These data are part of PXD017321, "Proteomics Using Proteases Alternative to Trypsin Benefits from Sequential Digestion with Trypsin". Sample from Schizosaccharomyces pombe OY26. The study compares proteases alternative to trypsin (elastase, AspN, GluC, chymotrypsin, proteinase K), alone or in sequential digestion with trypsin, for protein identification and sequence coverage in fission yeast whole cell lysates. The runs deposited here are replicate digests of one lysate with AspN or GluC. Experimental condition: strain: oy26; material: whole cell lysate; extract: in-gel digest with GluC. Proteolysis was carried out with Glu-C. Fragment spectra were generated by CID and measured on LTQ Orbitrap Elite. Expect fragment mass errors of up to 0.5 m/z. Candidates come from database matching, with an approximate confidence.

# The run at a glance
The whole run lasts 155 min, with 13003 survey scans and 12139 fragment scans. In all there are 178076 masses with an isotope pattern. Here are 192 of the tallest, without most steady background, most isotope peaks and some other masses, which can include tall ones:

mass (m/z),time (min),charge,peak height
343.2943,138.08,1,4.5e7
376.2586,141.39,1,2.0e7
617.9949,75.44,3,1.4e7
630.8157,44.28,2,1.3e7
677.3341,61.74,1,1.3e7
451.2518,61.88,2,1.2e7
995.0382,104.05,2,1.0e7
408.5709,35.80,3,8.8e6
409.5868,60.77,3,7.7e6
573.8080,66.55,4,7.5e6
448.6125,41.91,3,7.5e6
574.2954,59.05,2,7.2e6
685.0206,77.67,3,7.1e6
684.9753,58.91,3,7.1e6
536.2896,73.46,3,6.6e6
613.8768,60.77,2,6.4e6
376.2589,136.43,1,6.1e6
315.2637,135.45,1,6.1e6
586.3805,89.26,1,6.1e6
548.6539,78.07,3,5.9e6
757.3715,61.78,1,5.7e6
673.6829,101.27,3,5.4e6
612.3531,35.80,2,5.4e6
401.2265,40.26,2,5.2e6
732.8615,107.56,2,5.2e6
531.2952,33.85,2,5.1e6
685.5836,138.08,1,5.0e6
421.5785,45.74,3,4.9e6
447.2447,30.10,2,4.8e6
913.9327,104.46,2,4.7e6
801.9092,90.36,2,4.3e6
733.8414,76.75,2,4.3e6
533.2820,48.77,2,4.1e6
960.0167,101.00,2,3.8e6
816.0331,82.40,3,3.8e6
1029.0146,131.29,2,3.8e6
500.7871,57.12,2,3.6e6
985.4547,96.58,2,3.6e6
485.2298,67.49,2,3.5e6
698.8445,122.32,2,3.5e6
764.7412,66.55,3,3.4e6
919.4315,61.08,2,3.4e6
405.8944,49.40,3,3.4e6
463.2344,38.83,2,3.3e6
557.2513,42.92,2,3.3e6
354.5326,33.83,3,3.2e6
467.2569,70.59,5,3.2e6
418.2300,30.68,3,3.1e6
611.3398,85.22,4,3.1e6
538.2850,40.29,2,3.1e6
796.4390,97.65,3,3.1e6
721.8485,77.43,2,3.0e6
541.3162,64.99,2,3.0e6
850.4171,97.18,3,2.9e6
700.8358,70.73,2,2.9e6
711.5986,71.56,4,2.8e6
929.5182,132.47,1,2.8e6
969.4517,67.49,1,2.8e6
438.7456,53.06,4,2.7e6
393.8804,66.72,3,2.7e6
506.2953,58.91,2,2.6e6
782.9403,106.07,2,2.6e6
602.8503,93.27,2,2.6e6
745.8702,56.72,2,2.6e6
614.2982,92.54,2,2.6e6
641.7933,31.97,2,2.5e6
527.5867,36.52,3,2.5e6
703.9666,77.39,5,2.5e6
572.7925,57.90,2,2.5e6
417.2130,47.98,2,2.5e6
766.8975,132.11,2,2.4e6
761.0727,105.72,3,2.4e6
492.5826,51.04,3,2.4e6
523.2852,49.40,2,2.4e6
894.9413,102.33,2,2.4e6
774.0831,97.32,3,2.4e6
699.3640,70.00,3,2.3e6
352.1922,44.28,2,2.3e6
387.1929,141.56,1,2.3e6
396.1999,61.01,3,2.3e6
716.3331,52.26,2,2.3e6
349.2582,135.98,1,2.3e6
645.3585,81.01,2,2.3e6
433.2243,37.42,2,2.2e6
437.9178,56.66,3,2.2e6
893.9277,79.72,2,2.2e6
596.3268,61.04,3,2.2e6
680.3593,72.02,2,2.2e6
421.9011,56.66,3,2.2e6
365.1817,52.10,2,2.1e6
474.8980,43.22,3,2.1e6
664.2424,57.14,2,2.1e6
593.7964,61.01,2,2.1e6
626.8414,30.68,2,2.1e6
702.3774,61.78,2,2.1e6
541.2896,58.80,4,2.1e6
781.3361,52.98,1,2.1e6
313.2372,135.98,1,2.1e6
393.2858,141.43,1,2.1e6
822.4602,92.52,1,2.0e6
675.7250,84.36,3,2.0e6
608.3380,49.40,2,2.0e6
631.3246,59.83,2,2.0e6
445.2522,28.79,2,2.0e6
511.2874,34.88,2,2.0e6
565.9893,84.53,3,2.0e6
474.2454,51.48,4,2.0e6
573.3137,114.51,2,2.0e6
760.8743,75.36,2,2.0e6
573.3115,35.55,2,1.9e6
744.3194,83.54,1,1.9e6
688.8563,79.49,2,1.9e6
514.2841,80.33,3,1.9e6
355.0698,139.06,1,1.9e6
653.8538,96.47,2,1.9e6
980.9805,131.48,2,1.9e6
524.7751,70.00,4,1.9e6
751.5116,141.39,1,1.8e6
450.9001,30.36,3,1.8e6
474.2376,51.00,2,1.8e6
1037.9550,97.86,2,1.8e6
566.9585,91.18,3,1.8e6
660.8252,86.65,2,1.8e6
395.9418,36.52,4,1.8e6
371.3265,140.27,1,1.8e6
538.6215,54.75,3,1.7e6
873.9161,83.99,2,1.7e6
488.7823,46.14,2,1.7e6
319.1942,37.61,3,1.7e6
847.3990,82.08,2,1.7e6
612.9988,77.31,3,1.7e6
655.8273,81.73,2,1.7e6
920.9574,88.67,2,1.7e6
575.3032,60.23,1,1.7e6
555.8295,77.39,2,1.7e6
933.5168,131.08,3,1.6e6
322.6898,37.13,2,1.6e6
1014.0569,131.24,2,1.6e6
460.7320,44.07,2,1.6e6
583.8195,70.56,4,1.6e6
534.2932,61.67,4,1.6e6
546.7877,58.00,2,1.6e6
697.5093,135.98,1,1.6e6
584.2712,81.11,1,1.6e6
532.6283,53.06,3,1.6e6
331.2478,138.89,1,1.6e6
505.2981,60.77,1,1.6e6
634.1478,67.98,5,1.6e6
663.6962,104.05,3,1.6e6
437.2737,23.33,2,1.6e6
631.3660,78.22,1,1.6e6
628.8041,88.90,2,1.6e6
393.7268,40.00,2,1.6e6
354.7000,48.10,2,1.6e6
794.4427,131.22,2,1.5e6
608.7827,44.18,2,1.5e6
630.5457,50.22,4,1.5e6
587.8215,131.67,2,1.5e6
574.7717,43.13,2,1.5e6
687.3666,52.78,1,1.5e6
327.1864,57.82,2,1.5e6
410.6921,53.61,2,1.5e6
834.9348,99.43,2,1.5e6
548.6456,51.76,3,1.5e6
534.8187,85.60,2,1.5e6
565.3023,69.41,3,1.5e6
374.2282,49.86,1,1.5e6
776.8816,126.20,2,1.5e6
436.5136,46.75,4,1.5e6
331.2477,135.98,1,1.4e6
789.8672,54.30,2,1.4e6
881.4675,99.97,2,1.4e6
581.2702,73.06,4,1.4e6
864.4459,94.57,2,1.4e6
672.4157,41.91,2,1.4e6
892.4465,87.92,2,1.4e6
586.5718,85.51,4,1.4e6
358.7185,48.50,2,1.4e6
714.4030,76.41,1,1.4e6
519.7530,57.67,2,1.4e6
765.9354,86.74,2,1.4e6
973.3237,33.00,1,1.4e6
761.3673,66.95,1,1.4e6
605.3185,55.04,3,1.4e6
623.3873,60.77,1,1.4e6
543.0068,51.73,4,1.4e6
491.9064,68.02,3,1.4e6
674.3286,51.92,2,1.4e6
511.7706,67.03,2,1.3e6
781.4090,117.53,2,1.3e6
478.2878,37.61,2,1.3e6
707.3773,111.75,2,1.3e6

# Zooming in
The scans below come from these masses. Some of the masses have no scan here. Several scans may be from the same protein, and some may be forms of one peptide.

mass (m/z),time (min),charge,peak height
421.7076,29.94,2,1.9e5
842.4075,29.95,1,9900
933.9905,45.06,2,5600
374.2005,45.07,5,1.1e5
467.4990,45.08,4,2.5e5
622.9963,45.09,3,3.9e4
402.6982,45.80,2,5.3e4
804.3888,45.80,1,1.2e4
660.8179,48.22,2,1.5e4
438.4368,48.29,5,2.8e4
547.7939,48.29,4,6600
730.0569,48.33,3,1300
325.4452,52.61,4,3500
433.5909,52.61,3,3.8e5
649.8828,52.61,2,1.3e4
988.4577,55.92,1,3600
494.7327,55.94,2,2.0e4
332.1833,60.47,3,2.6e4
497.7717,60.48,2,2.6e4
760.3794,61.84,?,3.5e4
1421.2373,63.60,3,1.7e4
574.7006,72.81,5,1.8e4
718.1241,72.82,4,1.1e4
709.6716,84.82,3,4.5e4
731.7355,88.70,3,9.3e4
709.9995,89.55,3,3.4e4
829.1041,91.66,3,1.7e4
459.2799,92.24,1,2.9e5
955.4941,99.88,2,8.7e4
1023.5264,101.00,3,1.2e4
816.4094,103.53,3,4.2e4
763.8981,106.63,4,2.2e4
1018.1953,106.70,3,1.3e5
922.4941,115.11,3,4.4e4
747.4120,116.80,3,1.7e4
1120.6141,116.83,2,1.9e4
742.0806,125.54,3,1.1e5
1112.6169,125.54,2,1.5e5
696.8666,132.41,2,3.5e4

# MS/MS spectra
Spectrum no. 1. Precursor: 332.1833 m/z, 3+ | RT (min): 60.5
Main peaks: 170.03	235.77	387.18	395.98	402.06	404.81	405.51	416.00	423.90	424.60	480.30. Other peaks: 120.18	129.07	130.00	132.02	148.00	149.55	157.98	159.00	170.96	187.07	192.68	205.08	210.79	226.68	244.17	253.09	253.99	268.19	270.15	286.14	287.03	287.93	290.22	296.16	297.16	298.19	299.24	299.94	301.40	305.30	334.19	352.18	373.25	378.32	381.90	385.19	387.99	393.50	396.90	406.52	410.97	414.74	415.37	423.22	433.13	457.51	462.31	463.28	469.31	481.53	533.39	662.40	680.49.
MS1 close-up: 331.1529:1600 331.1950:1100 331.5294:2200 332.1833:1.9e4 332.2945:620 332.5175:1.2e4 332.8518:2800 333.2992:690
Proposed sequence: WKSLKFGE
Match confidence: 99%
From: Branched-chain-amino-acid aminotransferase, mitochondrial (eca39, O14370)
Explained peaks:
120.18	F immonium
148.00	y1
187.07	y2-H2O
205.08	y2
297.16	y5++ or b2-H2O
352.18	y3
385.19	b3-NH3
395.98	b6++
402.06	b3
404.81	y7++
424.60	b7++
480.30	y4
680.49	y6

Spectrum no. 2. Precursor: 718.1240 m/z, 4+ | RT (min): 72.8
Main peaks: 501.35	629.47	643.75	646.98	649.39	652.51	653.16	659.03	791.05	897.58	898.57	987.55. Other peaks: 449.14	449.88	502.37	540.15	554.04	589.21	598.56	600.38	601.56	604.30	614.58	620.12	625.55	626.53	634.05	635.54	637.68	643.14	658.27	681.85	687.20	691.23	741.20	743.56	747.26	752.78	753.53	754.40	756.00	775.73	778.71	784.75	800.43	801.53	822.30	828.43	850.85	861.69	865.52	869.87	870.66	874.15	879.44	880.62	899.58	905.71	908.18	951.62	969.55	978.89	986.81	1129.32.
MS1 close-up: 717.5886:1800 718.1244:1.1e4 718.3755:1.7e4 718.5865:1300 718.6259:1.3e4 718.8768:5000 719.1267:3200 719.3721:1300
Proposed sequence: SVRAWPGGTGHYKLGGNYAPSVLPQKE
Match confidence: 99%
From: Branched-chain-amino-acid aminotransferase, mitochondrial (eca39, O14370)
Explained peaks:
501.35	y4
502.37	y4 M+1
554.04	b11++
600.38	b5
614.58	y5
635.54	b12++
687.20	y19+++
756.00	b14++
784.75	b15++
800.43	y7
897.58	y8
898.57	y8 M+1
969.55	b10

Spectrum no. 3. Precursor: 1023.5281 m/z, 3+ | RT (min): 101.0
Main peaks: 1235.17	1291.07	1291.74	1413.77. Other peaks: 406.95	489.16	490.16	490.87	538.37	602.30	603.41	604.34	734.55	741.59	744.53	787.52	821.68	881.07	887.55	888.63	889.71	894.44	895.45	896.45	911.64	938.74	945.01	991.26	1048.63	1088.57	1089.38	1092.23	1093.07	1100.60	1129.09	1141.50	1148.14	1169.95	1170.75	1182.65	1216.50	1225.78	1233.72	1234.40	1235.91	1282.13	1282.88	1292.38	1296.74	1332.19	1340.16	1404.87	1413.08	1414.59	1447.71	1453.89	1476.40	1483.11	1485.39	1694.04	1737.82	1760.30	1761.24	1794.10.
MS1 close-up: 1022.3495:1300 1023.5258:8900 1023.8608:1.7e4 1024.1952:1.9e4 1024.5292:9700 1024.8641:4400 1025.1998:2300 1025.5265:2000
Proposed sequence: VFGAGTAALVSPVKAINYKGTEYEIPM[Oxidation]PE
Match confidence: 90%
From: Branched-chain-amino-acid aminotransferase, mitochondrial (eca39, O14370)
Explained peaks:
489.16	y4
490.16	y4 M+1
602.30	y5
603.41	y5 M+1
894.44	y7
895.45	y7 M+1
1088.57	b22++
1141.50	y20++
1170.75	b13
1234.40	b24++
1291.07	b25++
1291.74	y11-H2O
1413.08	b27++

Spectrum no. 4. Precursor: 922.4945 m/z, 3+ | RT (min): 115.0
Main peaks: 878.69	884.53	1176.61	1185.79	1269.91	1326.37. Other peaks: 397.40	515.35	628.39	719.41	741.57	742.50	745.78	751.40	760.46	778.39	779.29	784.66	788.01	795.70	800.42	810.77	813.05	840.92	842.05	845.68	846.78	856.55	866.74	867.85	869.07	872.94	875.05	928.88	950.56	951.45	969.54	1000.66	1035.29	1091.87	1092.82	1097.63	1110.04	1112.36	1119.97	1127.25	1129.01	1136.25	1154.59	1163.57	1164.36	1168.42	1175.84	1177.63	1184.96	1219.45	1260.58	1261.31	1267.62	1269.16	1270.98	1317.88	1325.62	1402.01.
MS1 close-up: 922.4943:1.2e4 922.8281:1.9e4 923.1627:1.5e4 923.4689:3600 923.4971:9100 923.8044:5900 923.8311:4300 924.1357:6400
Proposed sequence: ISKWILDIQYGKEPNNPWSVPALP
Match confidence: 99%
From: Branched-chain-amino-acid aminotransferase, mitochondrial (eca39, O14370)
Explained peaks:
397.40	y4
515.35	b4
741.57	b6
788.01	b13++
840.92	b22-H2O+++ or b22-NH3+++
856.55	b7
866.74	y8
884.53	b23+++ or b15-H2O++
1097.63	b9
1176.61	b20-H2O++ or b20-NH3++
1184.96	b20++
1219.45	y21++
1269.16	b22++
1317.88	b11
1325.62	b23++

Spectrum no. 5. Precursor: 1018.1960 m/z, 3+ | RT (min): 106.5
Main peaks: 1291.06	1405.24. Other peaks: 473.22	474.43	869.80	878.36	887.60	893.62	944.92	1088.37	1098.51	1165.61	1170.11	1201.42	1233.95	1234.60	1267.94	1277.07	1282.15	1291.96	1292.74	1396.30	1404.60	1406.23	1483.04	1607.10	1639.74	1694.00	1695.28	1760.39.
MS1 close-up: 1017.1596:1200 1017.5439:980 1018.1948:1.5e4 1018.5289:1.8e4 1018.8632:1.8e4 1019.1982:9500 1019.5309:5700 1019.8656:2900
Compared with scan 3, this peptide measures about 16.00 Da lighter. Shared peaks include scan 3's b22++, b24++ and b25++. Shifted by that mass, divided by the ion's charge: that scan's b27++ to 1404.60, y4 to 473.22.
Proposed sequence: VFGAGTAALVSPVKAINYKGTEYEIPMPE
Match confidence: 90%
From: Branched-chain-amino-acid aminotransferase, mitochondrial (eca39, O14370)
Explained peaks:
473.22	y4
887.60	b10
1088.37	b22++
1170.11	b23++
1234.60	b24++
1291.06	b25++
1404.60	b27++
1483.04	b16

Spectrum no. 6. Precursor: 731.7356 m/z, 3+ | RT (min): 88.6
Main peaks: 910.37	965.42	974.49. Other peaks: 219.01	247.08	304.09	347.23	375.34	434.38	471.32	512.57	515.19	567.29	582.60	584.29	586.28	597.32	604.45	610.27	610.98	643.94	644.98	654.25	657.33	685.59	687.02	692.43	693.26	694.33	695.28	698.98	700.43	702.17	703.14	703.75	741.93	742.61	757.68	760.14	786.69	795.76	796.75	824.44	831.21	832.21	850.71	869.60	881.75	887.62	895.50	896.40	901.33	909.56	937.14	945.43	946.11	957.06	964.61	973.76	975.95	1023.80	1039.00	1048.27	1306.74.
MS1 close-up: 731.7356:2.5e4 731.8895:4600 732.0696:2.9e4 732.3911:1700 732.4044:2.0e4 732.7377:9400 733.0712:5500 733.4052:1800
Proposed sequence: VFGAGTAALVSPVKAINYKGTE
Match confidence: 99%
From: Branched-chain-amino-acid aminotransferase, mitochondrial (eca39, O14370)
Explained peaks:
219.01	a2
304.09	b3
610.27	y11++
644.98	y12-H2O++
654.25	y12++
685.59	b15++
698.98	y21+++
703.75	y13++
741.93	b16++
760.14	y14++
795.76	y15++
831.21	y16++
881.75	y17++
887.62	b10
895.50	y8
896.40	y8 M+1
910.37	y18++
945.43	y19++
965.42	y20-H2O++ or y20-NH3++
974.49	b11 or y20++

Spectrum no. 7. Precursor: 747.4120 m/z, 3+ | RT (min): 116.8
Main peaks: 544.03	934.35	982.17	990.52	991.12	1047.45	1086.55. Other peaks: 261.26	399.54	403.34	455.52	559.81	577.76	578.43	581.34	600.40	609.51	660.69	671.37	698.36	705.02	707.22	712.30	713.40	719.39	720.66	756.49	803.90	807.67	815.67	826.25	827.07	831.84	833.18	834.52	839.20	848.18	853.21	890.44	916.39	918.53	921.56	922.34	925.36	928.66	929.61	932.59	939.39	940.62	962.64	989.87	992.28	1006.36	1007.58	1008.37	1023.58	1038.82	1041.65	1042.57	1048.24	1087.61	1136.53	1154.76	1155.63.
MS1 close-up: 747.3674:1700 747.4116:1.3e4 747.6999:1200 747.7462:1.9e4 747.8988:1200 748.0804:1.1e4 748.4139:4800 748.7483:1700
Proposed sequence: IITAPLDGM[Oxidation]ILPGVTRDSILE
Match confidence: 99%
From: Branched-chain-amino-acid aminotransferase, mitochondrial (eca39, O14370)
Explained peaks:
261.26	y2
399.54	b4
544.03	y10++
600.40	y11++
609.51	b6
833.18	b16++
921.56	y17++
928.66	b9
929.61	b9 M+1
932.59	y8
934.35	b18++
990.52	b19++
1007.58	y19++
1041.65	b10
1042.57	b10 M+1
1047.45	b20++
1086.55	y10
1087.61	y10 M+1
1154.76	b11
1155.63	b11 M+1

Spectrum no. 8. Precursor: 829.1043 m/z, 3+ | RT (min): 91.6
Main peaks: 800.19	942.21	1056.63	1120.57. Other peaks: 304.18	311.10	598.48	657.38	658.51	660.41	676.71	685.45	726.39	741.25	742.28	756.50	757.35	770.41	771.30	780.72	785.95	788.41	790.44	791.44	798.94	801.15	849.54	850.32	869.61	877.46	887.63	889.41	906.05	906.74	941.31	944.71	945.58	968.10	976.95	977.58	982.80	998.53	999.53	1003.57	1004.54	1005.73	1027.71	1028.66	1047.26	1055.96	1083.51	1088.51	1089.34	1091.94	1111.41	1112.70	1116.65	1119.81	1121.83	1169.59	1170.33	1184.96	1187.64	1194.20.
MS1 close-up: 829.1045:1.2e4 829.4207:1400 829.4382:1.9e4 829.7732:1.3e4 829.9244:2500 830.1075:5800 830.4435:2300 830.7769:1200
Against scan 6, the neutral mass is about 292.11 Da heavier. Recurring here: that scan's b3 and b10. Moved by the same mass, divided by the ion's charge: scan 6's y8 to 1187.64 (y10 here), y11++ to 756.50 (y13++ here), y12++ to 800.19 (y14++ here), y13++ to 849.54 (y15++ here), y14++ to 906.05 (y16++ here).
Proposed sequence: VFGAGTAALVSPVKAINYKGTEYE
Match confidence: 99%
From: Branched-chain-amino-acid aminotransferase, mitochondrial (eca39, O14370)
Explained peaks:
304.18	b3
311.10	y2
657.38	b8-H2O
726.39	y6
756.50	y13++
770.41	b9-H2O
771.30	b9-H2O M+1
788.41	b9
798.94	b17++
800.19	y14++
849.54	y15++
887.63	b10
889.41	y7
906.05	y16++
944.71	b19++
1003.57	y8
1004.54	y8 M+1
1027.71	y19++
1088.51	b22++
1091.94	y21++
1111.41	y22-H2O++ or y22-NH3++
1116.65	y9
1120.57	y22++
1187.64	y10

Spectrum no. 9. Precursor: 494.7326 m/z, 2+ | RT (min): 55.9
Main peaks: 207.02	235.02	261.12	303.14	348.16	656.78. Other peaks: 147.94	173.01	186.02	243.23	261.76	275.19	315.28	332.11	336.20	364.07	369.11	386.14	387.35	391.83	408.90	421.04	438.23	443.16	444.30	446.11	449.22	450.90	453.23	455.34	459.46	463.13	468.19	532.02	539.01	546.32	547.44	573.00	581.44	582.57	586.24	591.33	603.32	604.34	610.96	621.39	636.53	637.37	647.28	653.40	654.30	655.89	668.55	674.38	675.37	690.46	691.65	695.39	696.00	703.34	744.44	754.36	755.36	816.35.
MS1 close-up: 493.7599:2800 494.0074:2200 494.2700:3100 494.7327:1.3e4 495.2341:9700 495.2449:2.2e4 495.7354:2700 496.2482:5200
Proposed sequence: GQEAGPITSE
Match confidence: 99%
From: Branched-chain-amino-acid aminotransferase, mitochondrial (eca39, O14370)
Explained peaks:
186.02	b2
235.02	y2
336.20	y3
369.11	b4-NH3
386.14	b4
443.16	b5
444.30	b5 M+1
449.22	y4
546.32	y5
547.44	y5 M+1
603.32	y6
653.40	b7
674.38	y7
754.36	b8

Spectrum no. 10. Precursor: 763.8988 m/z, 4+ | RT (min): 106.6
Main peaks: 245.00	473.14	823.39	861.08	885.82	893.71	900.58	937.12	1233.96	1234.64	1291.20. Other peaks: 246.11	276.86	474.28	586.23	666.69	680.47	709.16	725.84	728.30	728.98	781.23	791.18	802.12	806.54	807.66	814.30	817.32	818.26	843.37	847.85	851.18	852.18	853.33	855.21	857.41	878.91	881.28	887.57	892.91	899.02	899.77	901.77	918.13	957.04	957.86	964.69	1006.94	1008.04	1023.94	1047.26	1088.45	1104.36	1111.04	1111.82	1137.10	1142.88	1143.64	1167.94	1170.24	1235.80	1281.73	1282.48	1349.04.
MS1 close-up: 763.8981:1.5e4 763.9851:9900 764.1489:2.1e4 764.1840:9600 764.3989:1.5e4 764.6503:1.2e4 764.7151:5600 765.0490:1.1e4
The same neutral mass as scan 5, at another charge and at about the same time. Shared peaks include scan 5's b22++, b24++ and y4.
Proposed sequence: VFGAGTAALVSPVKAINYKGTEYEIPMPE
Match confidence: 90%
From: Branched-chain-amino-acid aminotransferase, mitochondrial (eca39, O14370)
Explained peaks:
245.00	y2
473.14	y4
474.28	y4 M+1
728.98	y12++
823.39	b24+++
861.08	b25+++
893.71	y25+++
937.12	b27+++
1088.45	b22++
1234.64	b24++

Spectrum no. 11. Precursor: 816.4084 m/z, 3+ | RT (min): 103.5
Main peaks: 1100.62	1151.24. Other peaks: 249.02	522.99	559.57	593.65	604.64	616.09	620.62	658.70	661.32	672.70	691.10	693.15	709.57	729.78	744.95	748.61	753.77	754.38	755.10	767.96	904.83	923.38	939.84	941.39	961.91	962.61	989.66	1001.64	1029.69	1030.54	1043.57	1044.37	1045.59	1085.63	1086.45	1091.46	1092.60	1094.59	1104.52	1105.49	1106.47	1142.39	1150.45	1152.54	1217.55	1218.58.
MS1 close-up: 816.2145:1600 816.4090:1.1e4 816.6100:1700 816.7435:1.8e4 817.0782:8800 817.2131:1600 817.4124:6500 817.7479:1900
Proposed sequence: AAKKGYAQILWLYGDEDYITE
Match confidence: 90%
From: Branched-chain-amino-acid aminotransferase, mitochondrial (eca39, O14370)
Explained peaks:
249.02	y2
522.99	b10++
616.09	b11++
672.70	b12++
754.38	b13++
904.83	b16++
941.39	y8
1043.57	b18++
1044.37	b10
1086.45	y9-H2O
1104.52	y9
1105.49	y9 M+1
1150.45	b20++

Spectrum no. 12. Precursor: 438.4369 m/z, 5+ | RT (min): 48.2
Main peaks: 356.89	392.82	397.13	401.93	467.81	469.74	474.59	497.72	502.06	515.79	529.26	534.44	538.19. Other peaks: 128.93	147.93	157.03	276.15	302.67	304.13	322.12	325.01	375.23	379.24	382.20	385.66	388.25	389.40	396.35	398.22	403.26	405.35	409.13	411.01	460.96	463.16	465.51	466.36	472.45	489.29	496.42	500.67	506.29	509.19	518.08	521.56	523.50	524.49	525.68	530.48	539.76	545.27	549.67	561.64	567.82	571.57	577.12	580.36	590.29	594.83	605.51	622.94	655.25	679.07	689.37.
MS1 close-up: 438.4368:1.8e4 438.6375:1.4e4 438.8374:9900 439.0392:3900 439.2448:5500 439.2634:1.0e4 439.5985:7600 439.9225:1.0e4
Proposed sequence: ALHGPKPMDSSHIKVTNVKE
Match confidence: 99%
From: Branched-chain-amino-acid aminotransferase, mitochondrial (eca39, O14370)
Explained peaks:
147.93	y1
157.03	a2
276.15	y2
322.12	b3
375.23	y3
379.24	b4
489.29	y4
518.08	b10++
529.26	y14+++
534.44	y9++
590.29	y5
605.51	b17+++
679.07	y12++
689.37	y6

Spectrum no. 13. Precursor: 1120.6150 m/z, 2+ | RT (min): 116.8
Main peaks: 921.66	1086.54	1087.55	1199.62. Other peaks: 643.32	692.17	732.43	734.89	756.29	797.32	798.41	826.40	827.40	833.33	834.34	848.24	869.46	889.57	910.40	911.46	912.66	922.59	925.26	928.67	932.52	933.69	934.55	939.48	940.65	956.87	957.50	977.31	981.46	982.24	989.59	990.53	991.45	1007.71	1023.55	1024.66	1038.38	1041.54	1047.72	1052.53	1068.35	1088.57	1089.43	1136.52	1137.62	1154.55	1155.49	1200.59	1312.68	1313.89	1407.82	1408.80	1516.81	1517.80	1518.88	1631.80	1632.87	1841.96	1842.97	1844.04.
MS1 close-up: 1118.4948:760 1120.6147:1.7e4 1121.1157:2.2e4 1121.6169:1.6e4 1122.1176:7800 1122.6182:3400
The same neutral mass as scan 7, in a different charge state and at about the same time. Shared peaks include that scan's b10, b11, y8, y10 and y17++.
Proposed sequence: IITAPLDGM[Oxidation]ILPGVTRDSILE
Match confidence: 99%
From: Branched-chain-amino-acid aminotransferase, mitochondrial (eca39, O14370)
Explained peaks:
732.43	y6
833.33	y7
834.34	y7 M+1
910.40	b9-H2O
921.66	y17++
932.52	y8
989.59	y9
1023.55	b10-H2O
1024.66	b10-H2O M+1
1041.54	b10
1086.54	y10
1087.55	y10 M+1
1136.52	b11-H2O
1154.55	b11
1155.49	b11 M+1
1199.62	y11
1200.59	y11 M+1
1312.68	y12
1407.82	b14
1408.80	b14 M+1
1516.81	y14
1517.80	y14 M+1
1631.80	y15
1632.87	y15 M+1
1841.96	y17
1842.97	y17 M+1

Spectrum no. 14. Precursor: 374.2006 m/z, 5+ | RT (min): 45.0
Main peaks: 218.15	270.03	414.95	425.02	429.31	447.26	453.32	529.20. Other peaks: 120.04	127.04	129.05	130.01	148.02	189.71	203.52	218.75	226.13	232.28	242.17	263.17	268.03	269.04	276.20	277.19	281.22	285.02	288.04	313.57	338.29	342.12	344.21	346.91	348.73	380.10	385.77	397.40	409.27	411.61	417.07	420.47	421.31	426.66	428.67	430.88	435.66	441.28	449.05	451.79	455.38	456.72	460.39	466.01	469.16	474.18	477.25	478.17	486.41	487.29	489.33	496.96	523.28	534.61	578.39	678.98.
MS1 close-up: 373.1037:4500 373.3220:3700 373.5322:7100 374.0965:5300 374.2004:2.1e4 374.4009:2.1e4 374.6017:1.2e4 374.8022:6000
Against scan 12, the neutral mass is about 321.18 Da lighter. Shared peaks include that scan's y1, y2, y4, y12++ and y14+++.
Proposed sequence: GPKPMDSSHIKVTNVKE
Match confidence: 99%
From: Branched-chain-amino-acid aminotransferase, mitochondrial (eca39, O14370)
Explained peaks:
127.04	a2
148.02	y1
276.20	y2
414.95	y11+++
453.32	y12+++
466.01	y8++
469.16	b9++
489.33	y4
496.96	y13+++
529.20	y14+++
678.98	y12++

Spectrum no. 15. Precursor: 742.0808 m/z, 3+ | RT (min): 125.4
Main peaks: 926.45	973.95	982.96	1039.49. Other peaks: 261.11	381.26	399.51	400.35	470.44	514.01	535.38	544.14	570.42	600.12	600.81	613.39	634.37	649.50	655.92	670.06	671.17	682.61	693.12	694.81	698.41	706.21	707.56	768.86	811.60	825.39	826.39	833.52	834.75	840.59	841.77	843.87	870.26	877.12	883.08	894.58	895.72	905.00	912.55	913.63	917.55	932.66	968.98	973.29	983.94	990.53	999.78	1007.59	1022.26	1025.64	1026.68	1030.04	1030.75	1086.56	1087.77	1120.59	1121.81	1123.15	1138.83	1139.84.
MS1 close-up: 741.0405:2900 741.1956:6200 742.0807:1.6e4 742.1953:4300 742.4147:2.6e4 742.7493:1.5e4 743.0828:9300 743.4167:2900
Against scan 7, this peptide measures about 15.99 Da lighter. Recurring here: that scan's y2, y8, y10 and y10++. Moved by the same mass, divided by the ion's charge: scan 7's b10 to 1025.64, b11 to 1138.83, b18++ to 926.45, b19++ to 982.96, b20++ to 1039.49.
Proposed sequence: IITAPLDGMILPGVTRDSILE
Match confidence: 99%
From: Branched-chain-amino-acid aminotransferase, mitochondrial (eca39, O14370)
Explained peaks:
261.11	y2
544.14	y10++
833.52	y7
913.63	y17++
926.45	b18++
932.66	y8
973.95	b19-H2O++ or b19-NH3++
982.96	b19++
999.78	y19++
1007.59	b10-H2O
1025.64	b10
1026.68	b10 M+1
1039.49	b20++
1086.56	y10
1138.83	b11
1139.84	b11 M+1

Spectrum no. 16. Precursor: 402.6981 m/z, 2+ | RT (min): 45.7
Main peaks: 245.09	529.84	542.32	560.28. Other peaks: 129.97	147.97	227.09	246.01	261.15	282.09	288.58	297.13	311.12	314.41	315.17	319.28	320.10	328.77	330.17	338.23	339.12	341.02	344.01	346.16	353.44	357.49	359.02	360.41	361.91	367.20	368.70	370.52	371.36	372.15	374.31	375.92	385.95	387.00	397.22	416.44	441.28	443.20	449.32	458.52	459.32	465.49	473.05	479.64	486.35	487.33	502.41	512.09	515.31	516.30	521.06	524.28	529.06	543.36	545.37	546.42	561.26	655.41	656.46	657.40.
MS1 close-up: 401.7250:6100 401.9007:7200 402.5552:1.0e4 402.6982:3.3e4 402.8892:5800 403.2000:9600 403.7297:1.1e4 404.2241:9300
Proposed sequence: KGWSTPE
Match confidence: 99%
From: Branched-chain-amino-acid aminotransferase, mitochondrial (eca39, O14370)
Explained peaks:
147.97	y1
227.09	y2-H2O
245.09	y2
346.16	y3
372.15	b3
441.28	b4-H2O
459.32	b4
542.32	b5-H2O
543.36	b5-H2O M+1
560.28	b5
561.26	b5 M+1

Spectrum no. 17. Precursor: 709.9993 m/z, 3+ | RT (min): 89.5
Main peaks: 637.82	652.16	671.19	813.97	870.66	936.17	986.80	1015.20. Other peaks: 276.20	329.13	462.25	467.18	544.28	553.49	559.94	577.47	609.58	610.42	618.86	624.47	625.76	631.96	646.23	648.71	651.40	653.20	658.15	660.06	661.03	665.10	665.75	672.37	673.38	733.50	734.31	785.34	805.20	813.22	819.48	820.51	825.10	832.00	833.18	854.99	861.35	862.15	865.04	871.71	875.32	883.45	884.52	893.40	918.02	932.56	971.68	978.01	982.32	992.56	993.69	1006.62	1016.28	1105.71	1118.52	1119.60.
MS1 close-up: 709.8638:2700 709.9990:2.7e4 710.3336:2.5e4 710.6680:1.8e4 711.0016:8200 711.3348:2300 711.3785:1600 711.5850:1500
Proposed sequence: VGTMNC[Carbamidomethyl]FTVWINKN[Deamidated]GEKE
Match confidence: 95%
From: Branched-chain-amino-acid aminotransferase, mitochondrial (eca39, O14370)
Explained peaks:
276.20	y2
462.25	y4
559.94	y9++
577.47	y5
609.58	y10++
646.23	b6-NH3 or b11-H2O++
658.15	y16+++
660.06	y11++
733.50	y12++
813.22	y13++
819.48	y7
820.51	y7 M+1
870.66	y14++
883.45	a8
893.40	b8-H2O
932.56	y8
936.17	y15++
986.80	y16++
992.56	b9-H2O
993.69	b9-H2O M+1
1015.20	y17++
1118.52	y9
1119.60	y9 M+1

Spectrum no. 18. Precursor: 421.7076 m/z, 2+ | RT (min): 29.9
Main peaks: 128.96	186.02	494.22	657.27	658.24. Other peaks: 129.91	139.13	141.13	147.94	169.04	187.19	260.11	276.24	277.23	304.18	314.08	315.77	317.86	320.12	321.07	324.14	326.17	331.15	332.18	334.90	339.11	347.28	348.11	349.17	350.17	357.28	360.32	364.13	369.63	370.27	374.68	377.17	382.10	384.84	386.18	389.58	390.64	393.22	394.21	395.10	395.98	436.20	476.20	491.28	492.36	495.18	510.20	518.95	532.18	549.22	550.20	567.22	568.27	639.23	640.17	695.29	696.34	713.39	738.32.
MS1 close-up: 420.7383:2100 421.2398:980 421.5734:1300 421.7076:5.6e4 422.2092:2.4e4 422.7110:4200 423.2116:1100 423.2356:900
Proposed sequence: GKYSMKE
Match confidence: 99%
From: Branched-chain-amino-acid aminotransferase, mitochondrial (eca39, O14370)
Explained peaks:
147.94	y1
169.04	b2-NH3
186.02	b2
276.24	y2
321.07	a3
331.15	b3-H2O
349.17	b3
350.17	b3 M+1
436.20	b4
476.20	y4-H2O
494.22	y4
495.18	y4 M+1
549.22	b5-H2O
567.22	b5
568.27	b5 M+1
639.23	y5-H2O
657.27	y5
658.24	y5 M+1
695.29	b6
696.34	b6 M+1

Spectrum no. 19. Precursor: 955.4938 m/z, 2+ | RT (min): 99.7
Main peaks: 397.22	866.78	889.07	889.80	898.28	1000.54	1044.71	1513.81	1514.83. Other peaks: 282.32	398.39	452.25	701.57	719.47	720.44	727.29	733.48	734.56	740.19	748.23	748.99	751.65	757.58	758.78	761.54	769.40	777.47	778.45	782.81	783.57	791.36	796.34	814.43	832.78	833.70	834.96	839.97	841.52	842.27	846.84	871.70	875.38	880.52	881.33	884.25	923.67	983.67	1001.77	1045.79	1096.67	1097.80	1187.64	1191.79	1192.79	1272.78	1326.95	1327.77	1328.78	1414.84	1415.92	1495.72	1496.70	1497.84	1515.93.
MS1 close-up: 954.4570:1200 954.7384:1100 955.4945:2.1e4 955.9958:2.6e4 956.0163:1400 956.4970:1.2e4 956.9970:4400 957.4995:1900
Relative to scan 4, the neutral mass is about 855.49 Da lighter. The peaks in common include scan 4's y4 and y8. Moved by the same mass, divided by the ion's charge: that scan's b22++ to 841.52 (b15++ here), b23++ to 898.28 (b16++ here).
Proposed sequence: IQYGKEPNNPWSVPALP
Match confidence: 99%
From: Branched-chain-amino-acid aminotransferase, mitochondrial (eca39, O14370)
Explained peaks:
282.32	y3-H2O
397.22	y4
398.39	y4 M+1
701.57	b6-H2O
719.47	b6
751.65	y7-H2O
769.40	y7
834.96	y15++
841.52	b15++
866.78	y8
889.07	b16-H2O++
898.28	b16++
1044.71	b9
1045.79	b9 M+1
1191.79	y11
1414.84	b12
1495.72	b13-H2O
1496.70	b13-NH3
1497.84	b13-NH3 M+1
1513.81	b13
1514.83	b13 M+1

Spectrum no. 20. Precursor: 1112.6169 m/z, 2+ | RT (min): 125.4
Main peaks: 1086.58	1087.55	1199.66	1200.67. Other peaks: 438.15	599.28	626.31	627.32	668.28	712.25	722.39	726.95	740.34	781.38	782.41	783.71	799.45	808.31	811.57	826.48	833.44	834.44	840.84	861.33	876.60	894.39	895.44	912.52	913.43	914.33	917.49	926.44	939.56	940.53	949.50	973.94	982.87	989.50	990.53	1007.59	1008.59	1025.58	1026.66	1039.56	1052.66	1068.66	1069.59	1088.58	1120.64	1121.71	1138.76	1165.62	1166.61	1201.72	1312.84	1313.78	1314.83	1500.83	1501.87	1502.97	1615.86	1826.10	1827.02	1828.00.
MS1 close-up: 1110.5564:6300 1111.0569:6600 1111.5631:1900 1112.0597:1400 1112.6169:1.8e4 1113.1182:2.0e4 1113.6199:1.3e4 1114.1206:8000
The same neutral mass as scan 15, in a different charge state and at about the same time. Recurring here: that scan's b10, b11, y7 and y10.
Proposed sequence: IITAPLDGMILPGVTRDSILE
Match confidence: 99%
From: Branched-chain-amino-acid aminotransferase, mitochondrial (eca39, O14370)
Explained peaks:
722.39	y13++
781.38	b8
782.41	b8 M+1
833.44	y7
834.44	y7 M+1
894.39	b9-H2O
912.52	b9
989.50	y9
990.53	y9 M+1
1007.59	b10-H2O
1025.58	b10
1026.66	b10 M+1
1068.66	y10-H2O
1086.58	y10
1087.55	y10 M+1
1120.64	b11-H2O
1121.71	b11-H2O M+1
1138.76	b11
1199.66	y11
1200.67	y11 M+1
1312.84	y12
1313.78	y12 M+1
1500.83	y14
1501.87	y14 M+1
1615.86	y15
1826.10	y17
1827.02	y17 M+1

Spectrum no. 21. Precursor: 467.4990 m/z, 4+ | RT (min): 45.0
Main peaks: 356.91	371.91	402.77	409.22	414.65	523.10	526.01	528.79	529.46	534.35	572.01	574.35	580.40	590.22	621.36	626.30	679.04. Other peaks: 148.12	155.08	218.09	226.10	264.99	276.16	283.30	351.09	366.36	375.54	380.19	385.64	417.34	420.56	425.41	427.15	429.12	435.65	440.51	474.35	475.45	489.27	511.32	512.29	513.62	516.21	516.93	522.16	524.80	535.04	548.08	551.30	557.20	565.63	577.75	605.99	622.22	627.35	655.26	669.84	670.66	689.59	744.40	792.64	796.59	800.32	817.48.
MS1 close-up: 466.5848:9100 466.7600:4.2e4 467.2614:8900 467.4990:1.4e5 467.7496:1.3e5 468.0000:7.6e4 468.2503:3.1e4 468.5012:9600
Same neutral mass as scan 14, at another charge and at about the same time. Shared peaks include that scan's y1, y2, y4, y11+++ and y12++.
Proposed sequence: GPKPMDSSHIKVTNVKE
Match confidence: 99%
From: Branched-chain-amino-acid aminotransferase, mitochondrial (eca39, O14370)
Explained peaks:
148.12	y1
155.08	b2
276.16	y2
283.30	b3
380.19	b4
409.22	y7++
414.65	y11+++
489.27	y4
511.32	b5
526.01	b10++
534.35	y9++
577.75	y10++
590.22	y5 or b11++
621.36	y11++
626.30	b6
627.35	b6 M+1
679.04	y12++
744.40	y13++
796.59	b15++
800.32	b8
817.48	y7

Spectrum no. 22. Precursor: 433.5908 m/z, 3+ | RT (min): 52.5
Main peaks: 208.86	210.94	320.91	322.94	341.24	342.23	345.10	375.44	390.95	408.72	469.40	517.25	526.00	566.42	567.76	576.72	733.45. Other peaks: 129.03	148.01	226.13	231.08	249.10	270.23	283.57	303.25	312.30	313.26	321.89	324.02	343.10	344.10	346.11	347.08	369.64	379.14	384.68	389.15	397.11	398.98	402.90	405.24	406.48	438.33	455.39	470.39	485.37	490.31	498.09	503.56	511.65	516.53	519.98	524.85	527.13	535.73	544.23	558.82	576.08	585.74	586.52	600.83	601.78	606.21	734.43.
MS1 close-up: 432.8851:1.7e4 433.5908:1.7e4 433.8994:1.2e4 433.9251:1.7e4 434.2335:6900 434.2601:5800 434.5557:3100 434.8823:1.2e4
Proposed sequence: RLAPKGWKITE
Match confidence: 99%
From: Branched-chain-amino-acid aminotransferase, mitochondrial (eca39, O14370)
Explained peaks:
148.01	y1
231.08	y2-H2O
249.10	y2
270.23	b2
312.30	b6++
313.26	a3
341.24	b3
405.24	b7++
438.33	b4
469.40	b8++
490.31	y4
526.00	b9++
566.42	b5
576.72	b10++
733.45	y6
734.43	y6 M+1

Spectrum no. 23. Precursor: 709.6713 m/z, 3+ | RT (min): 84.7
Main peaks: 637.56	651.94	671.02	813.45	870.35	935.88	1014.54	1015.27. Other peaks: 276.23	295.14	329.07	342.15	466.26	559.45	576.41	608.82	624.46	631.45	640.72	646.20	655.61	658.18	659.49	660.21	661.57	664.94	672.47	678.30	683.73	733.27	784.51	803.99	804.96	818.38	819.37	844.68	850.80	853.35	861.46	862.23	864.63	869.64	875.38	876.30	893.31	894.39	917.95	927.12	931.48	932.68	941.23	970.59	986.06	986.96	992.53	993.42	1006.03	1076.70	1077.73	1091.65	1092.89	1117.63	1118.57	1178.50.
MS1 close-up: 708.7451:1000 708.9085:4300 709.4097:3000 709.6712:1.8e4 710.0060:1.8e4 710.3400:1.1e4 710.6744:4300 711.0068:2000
Relative to scan 17, this peptide measures about 0.98 Da lighter. The peaks in common include scan 17's y2, y9++, y12++, y14++ and y15++.
Proposed sequence: VGTMNC[Carbamidomethyl]FTVWINKNGEKE
Match confidence: 99%
From: Branched-chain-amino-acid aminotransferase, mitochondrial (eca39, O14370)
Explained peaks:
276.23	y2
559.45	y9++
576.41	y5
608.82	y10++
646.20	b6-NH3 or b11-H2O++
659.49	y11++
733.27	y12++
818.38	y7
819.37	y7 M+1
870.35	y14++
931.48	y8
932.68	y8 M+1
935.88	y15++
986.06	y16++
1014.54	y17++
1117.63	y9
1118.57	y9 M+1

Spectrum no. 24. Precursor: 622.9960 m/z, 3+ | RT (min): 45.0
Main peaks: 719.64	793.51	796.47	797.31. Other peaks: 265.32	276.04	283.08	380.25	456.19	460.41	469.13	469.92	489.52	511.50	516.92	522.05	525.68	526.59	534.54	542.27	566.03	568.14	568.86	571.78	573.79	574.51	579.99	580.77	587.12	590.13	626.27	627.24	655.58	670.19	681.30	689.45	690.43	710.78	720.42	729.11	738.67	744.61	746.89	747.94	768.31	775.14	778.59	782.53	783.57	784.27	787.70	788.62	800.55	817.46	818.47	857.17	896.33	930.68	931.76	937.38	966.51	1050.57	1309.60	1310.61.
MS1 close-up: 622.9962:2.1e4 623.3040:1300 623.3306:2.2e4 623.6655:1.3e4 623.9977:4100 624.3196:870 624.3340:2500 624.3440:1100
The same neutral mass as scan 21, at another charge and at about the same time. The peaks in common include scan 21's b3, b4, b6, b15++, y2 and y7.
Proposed sequence: GPKPMDSSHIKVTNVKE
Match confidence: 99%
From: Branched-chain-amino-acid aminotransferase, mitochondrial (eca39, O14370)
Explained peaks:
276.04	y2
283.08	b3
380.25	b4
469.13	b9++
571.78	y15+++
626.27	b6
627.24	b6 M+1
689.45	y6
690.43	y6 M+1
746.89	b14++
787.70	b15-H2O++ or b15-NH3++
796.47	b15++
817.46	y7
818.47	y7 M+1
857.17	y15++
930.68	y8
937.38	b9

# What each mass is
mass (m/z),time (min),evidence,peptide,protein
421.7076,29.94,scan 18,GKYSMKE,eca39
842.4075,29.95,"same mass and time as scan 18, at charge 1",GKYSMKE,eca39
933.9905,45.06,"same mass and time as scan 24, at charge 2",GPKPMDSSHIKVTNVKE,eca39
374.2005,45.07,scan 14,GPKPMDSSHIKVTNVKE,eca39
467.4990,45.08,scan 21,GPKPMDSSHIKVTNVKE,eca39
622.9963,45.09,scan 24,GPKPMDSSHIKVTNVKE,eca39
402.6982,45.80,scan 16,KGWSTPE,eca39
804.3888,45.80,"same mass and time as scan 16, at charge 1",KGWSTPE,eca39
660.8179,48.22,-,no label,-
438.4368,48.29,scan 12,ALHGPKPMDSSHIKVTNVKE,eca39
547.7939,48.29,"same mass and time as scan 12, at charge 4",ALHGPKPMDSSHIKVTNVKE,eca39
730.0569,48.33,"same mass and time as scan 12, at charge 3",ALHGPKPMDSSHIKVTNVKE,eca39
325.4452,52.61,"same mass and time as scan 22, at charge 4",RLAPKGWKITE,eca39
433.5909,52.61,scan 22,RLAPKGWKITE,eca39
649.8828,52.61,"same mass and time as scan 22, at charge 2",RLAPKGWKITE,eca39
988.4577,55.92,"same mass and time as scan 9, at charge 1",GQEAGPITSE,eca39
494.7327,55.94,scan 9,GQEAGPITSE,eca39
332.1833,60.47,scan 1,WKSLKFGE,eca39
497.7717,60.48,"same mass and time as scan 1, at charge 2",WKSLKFGE,eca39
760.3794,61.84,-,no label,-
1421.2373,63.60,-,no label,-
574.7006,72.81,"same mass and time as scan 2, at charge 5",SVRAWPGGTGHYKLGGNYAPSVLPQKE,eca39
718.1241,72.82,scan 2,SVRAWPGGTGHYKLGGNYAPSVLPQKE,eca39
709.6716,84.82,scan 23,VGTMNC[Carbamidomethyl]FTVWINKNGEKE,eca39
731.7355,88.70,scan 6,VFGAGTAALVSPVKAINYKGTE,eca39
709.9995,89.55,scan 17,VGTMNC[Carbamidomethyl]FTVWINKN[Deamidated]GEKE,eca39
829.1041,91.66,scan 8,VFGAGTAALVSPVKAINYKGTEYE,eca39
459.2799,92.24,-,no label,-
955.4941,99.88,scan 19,IQYGKEPNNPWSVPALP,eca39
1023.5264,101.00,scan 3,VFGAGTAALVSPVKAINYKGTEYEIPM[Oxidation]PE,eca39
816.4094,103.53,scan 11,AAKKGYAQILWLYGDEDYITE,eca39
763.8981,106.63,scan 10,VFGAGTAALVSPVKAINYKGTEYEIPMPE,eca39
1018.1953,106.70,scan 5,VFGAGTAALVSPVKAINYKGTEYEIPMPE,eca39
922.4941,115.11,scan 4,ISKWILDIQYGKEPNNPWSVPALP,eca39
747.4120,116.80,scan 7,IITAPLDGM[Oxidation]ILPGVTRDSILE,eca39
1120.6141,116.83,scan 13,IITAPLDGM[Oxidation]ILPGVTRDSILE,eca39
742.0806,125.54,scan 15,IITAPLDGMILPGVTRDSILE,eca39
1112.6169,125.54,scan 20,IITAPLDGMILPGVTRDSILE,eca39
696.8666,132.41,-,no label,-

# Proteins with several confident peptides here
- Scans 1, 2, 3, 4, 5, 6, 7, 8, 9, 10, 11, 12, 13, 14, 15, 16, 17, 18, 19, 20, 21, 22, 23 and 24: 16 peptides of Branched-chain-amino-acid aminotransferase, mitochondrial (eca39, O14370). These scans cover residues 53-72, 79-86, 101-107, 244-330, 335-352 and 365-427 of its 427 residues.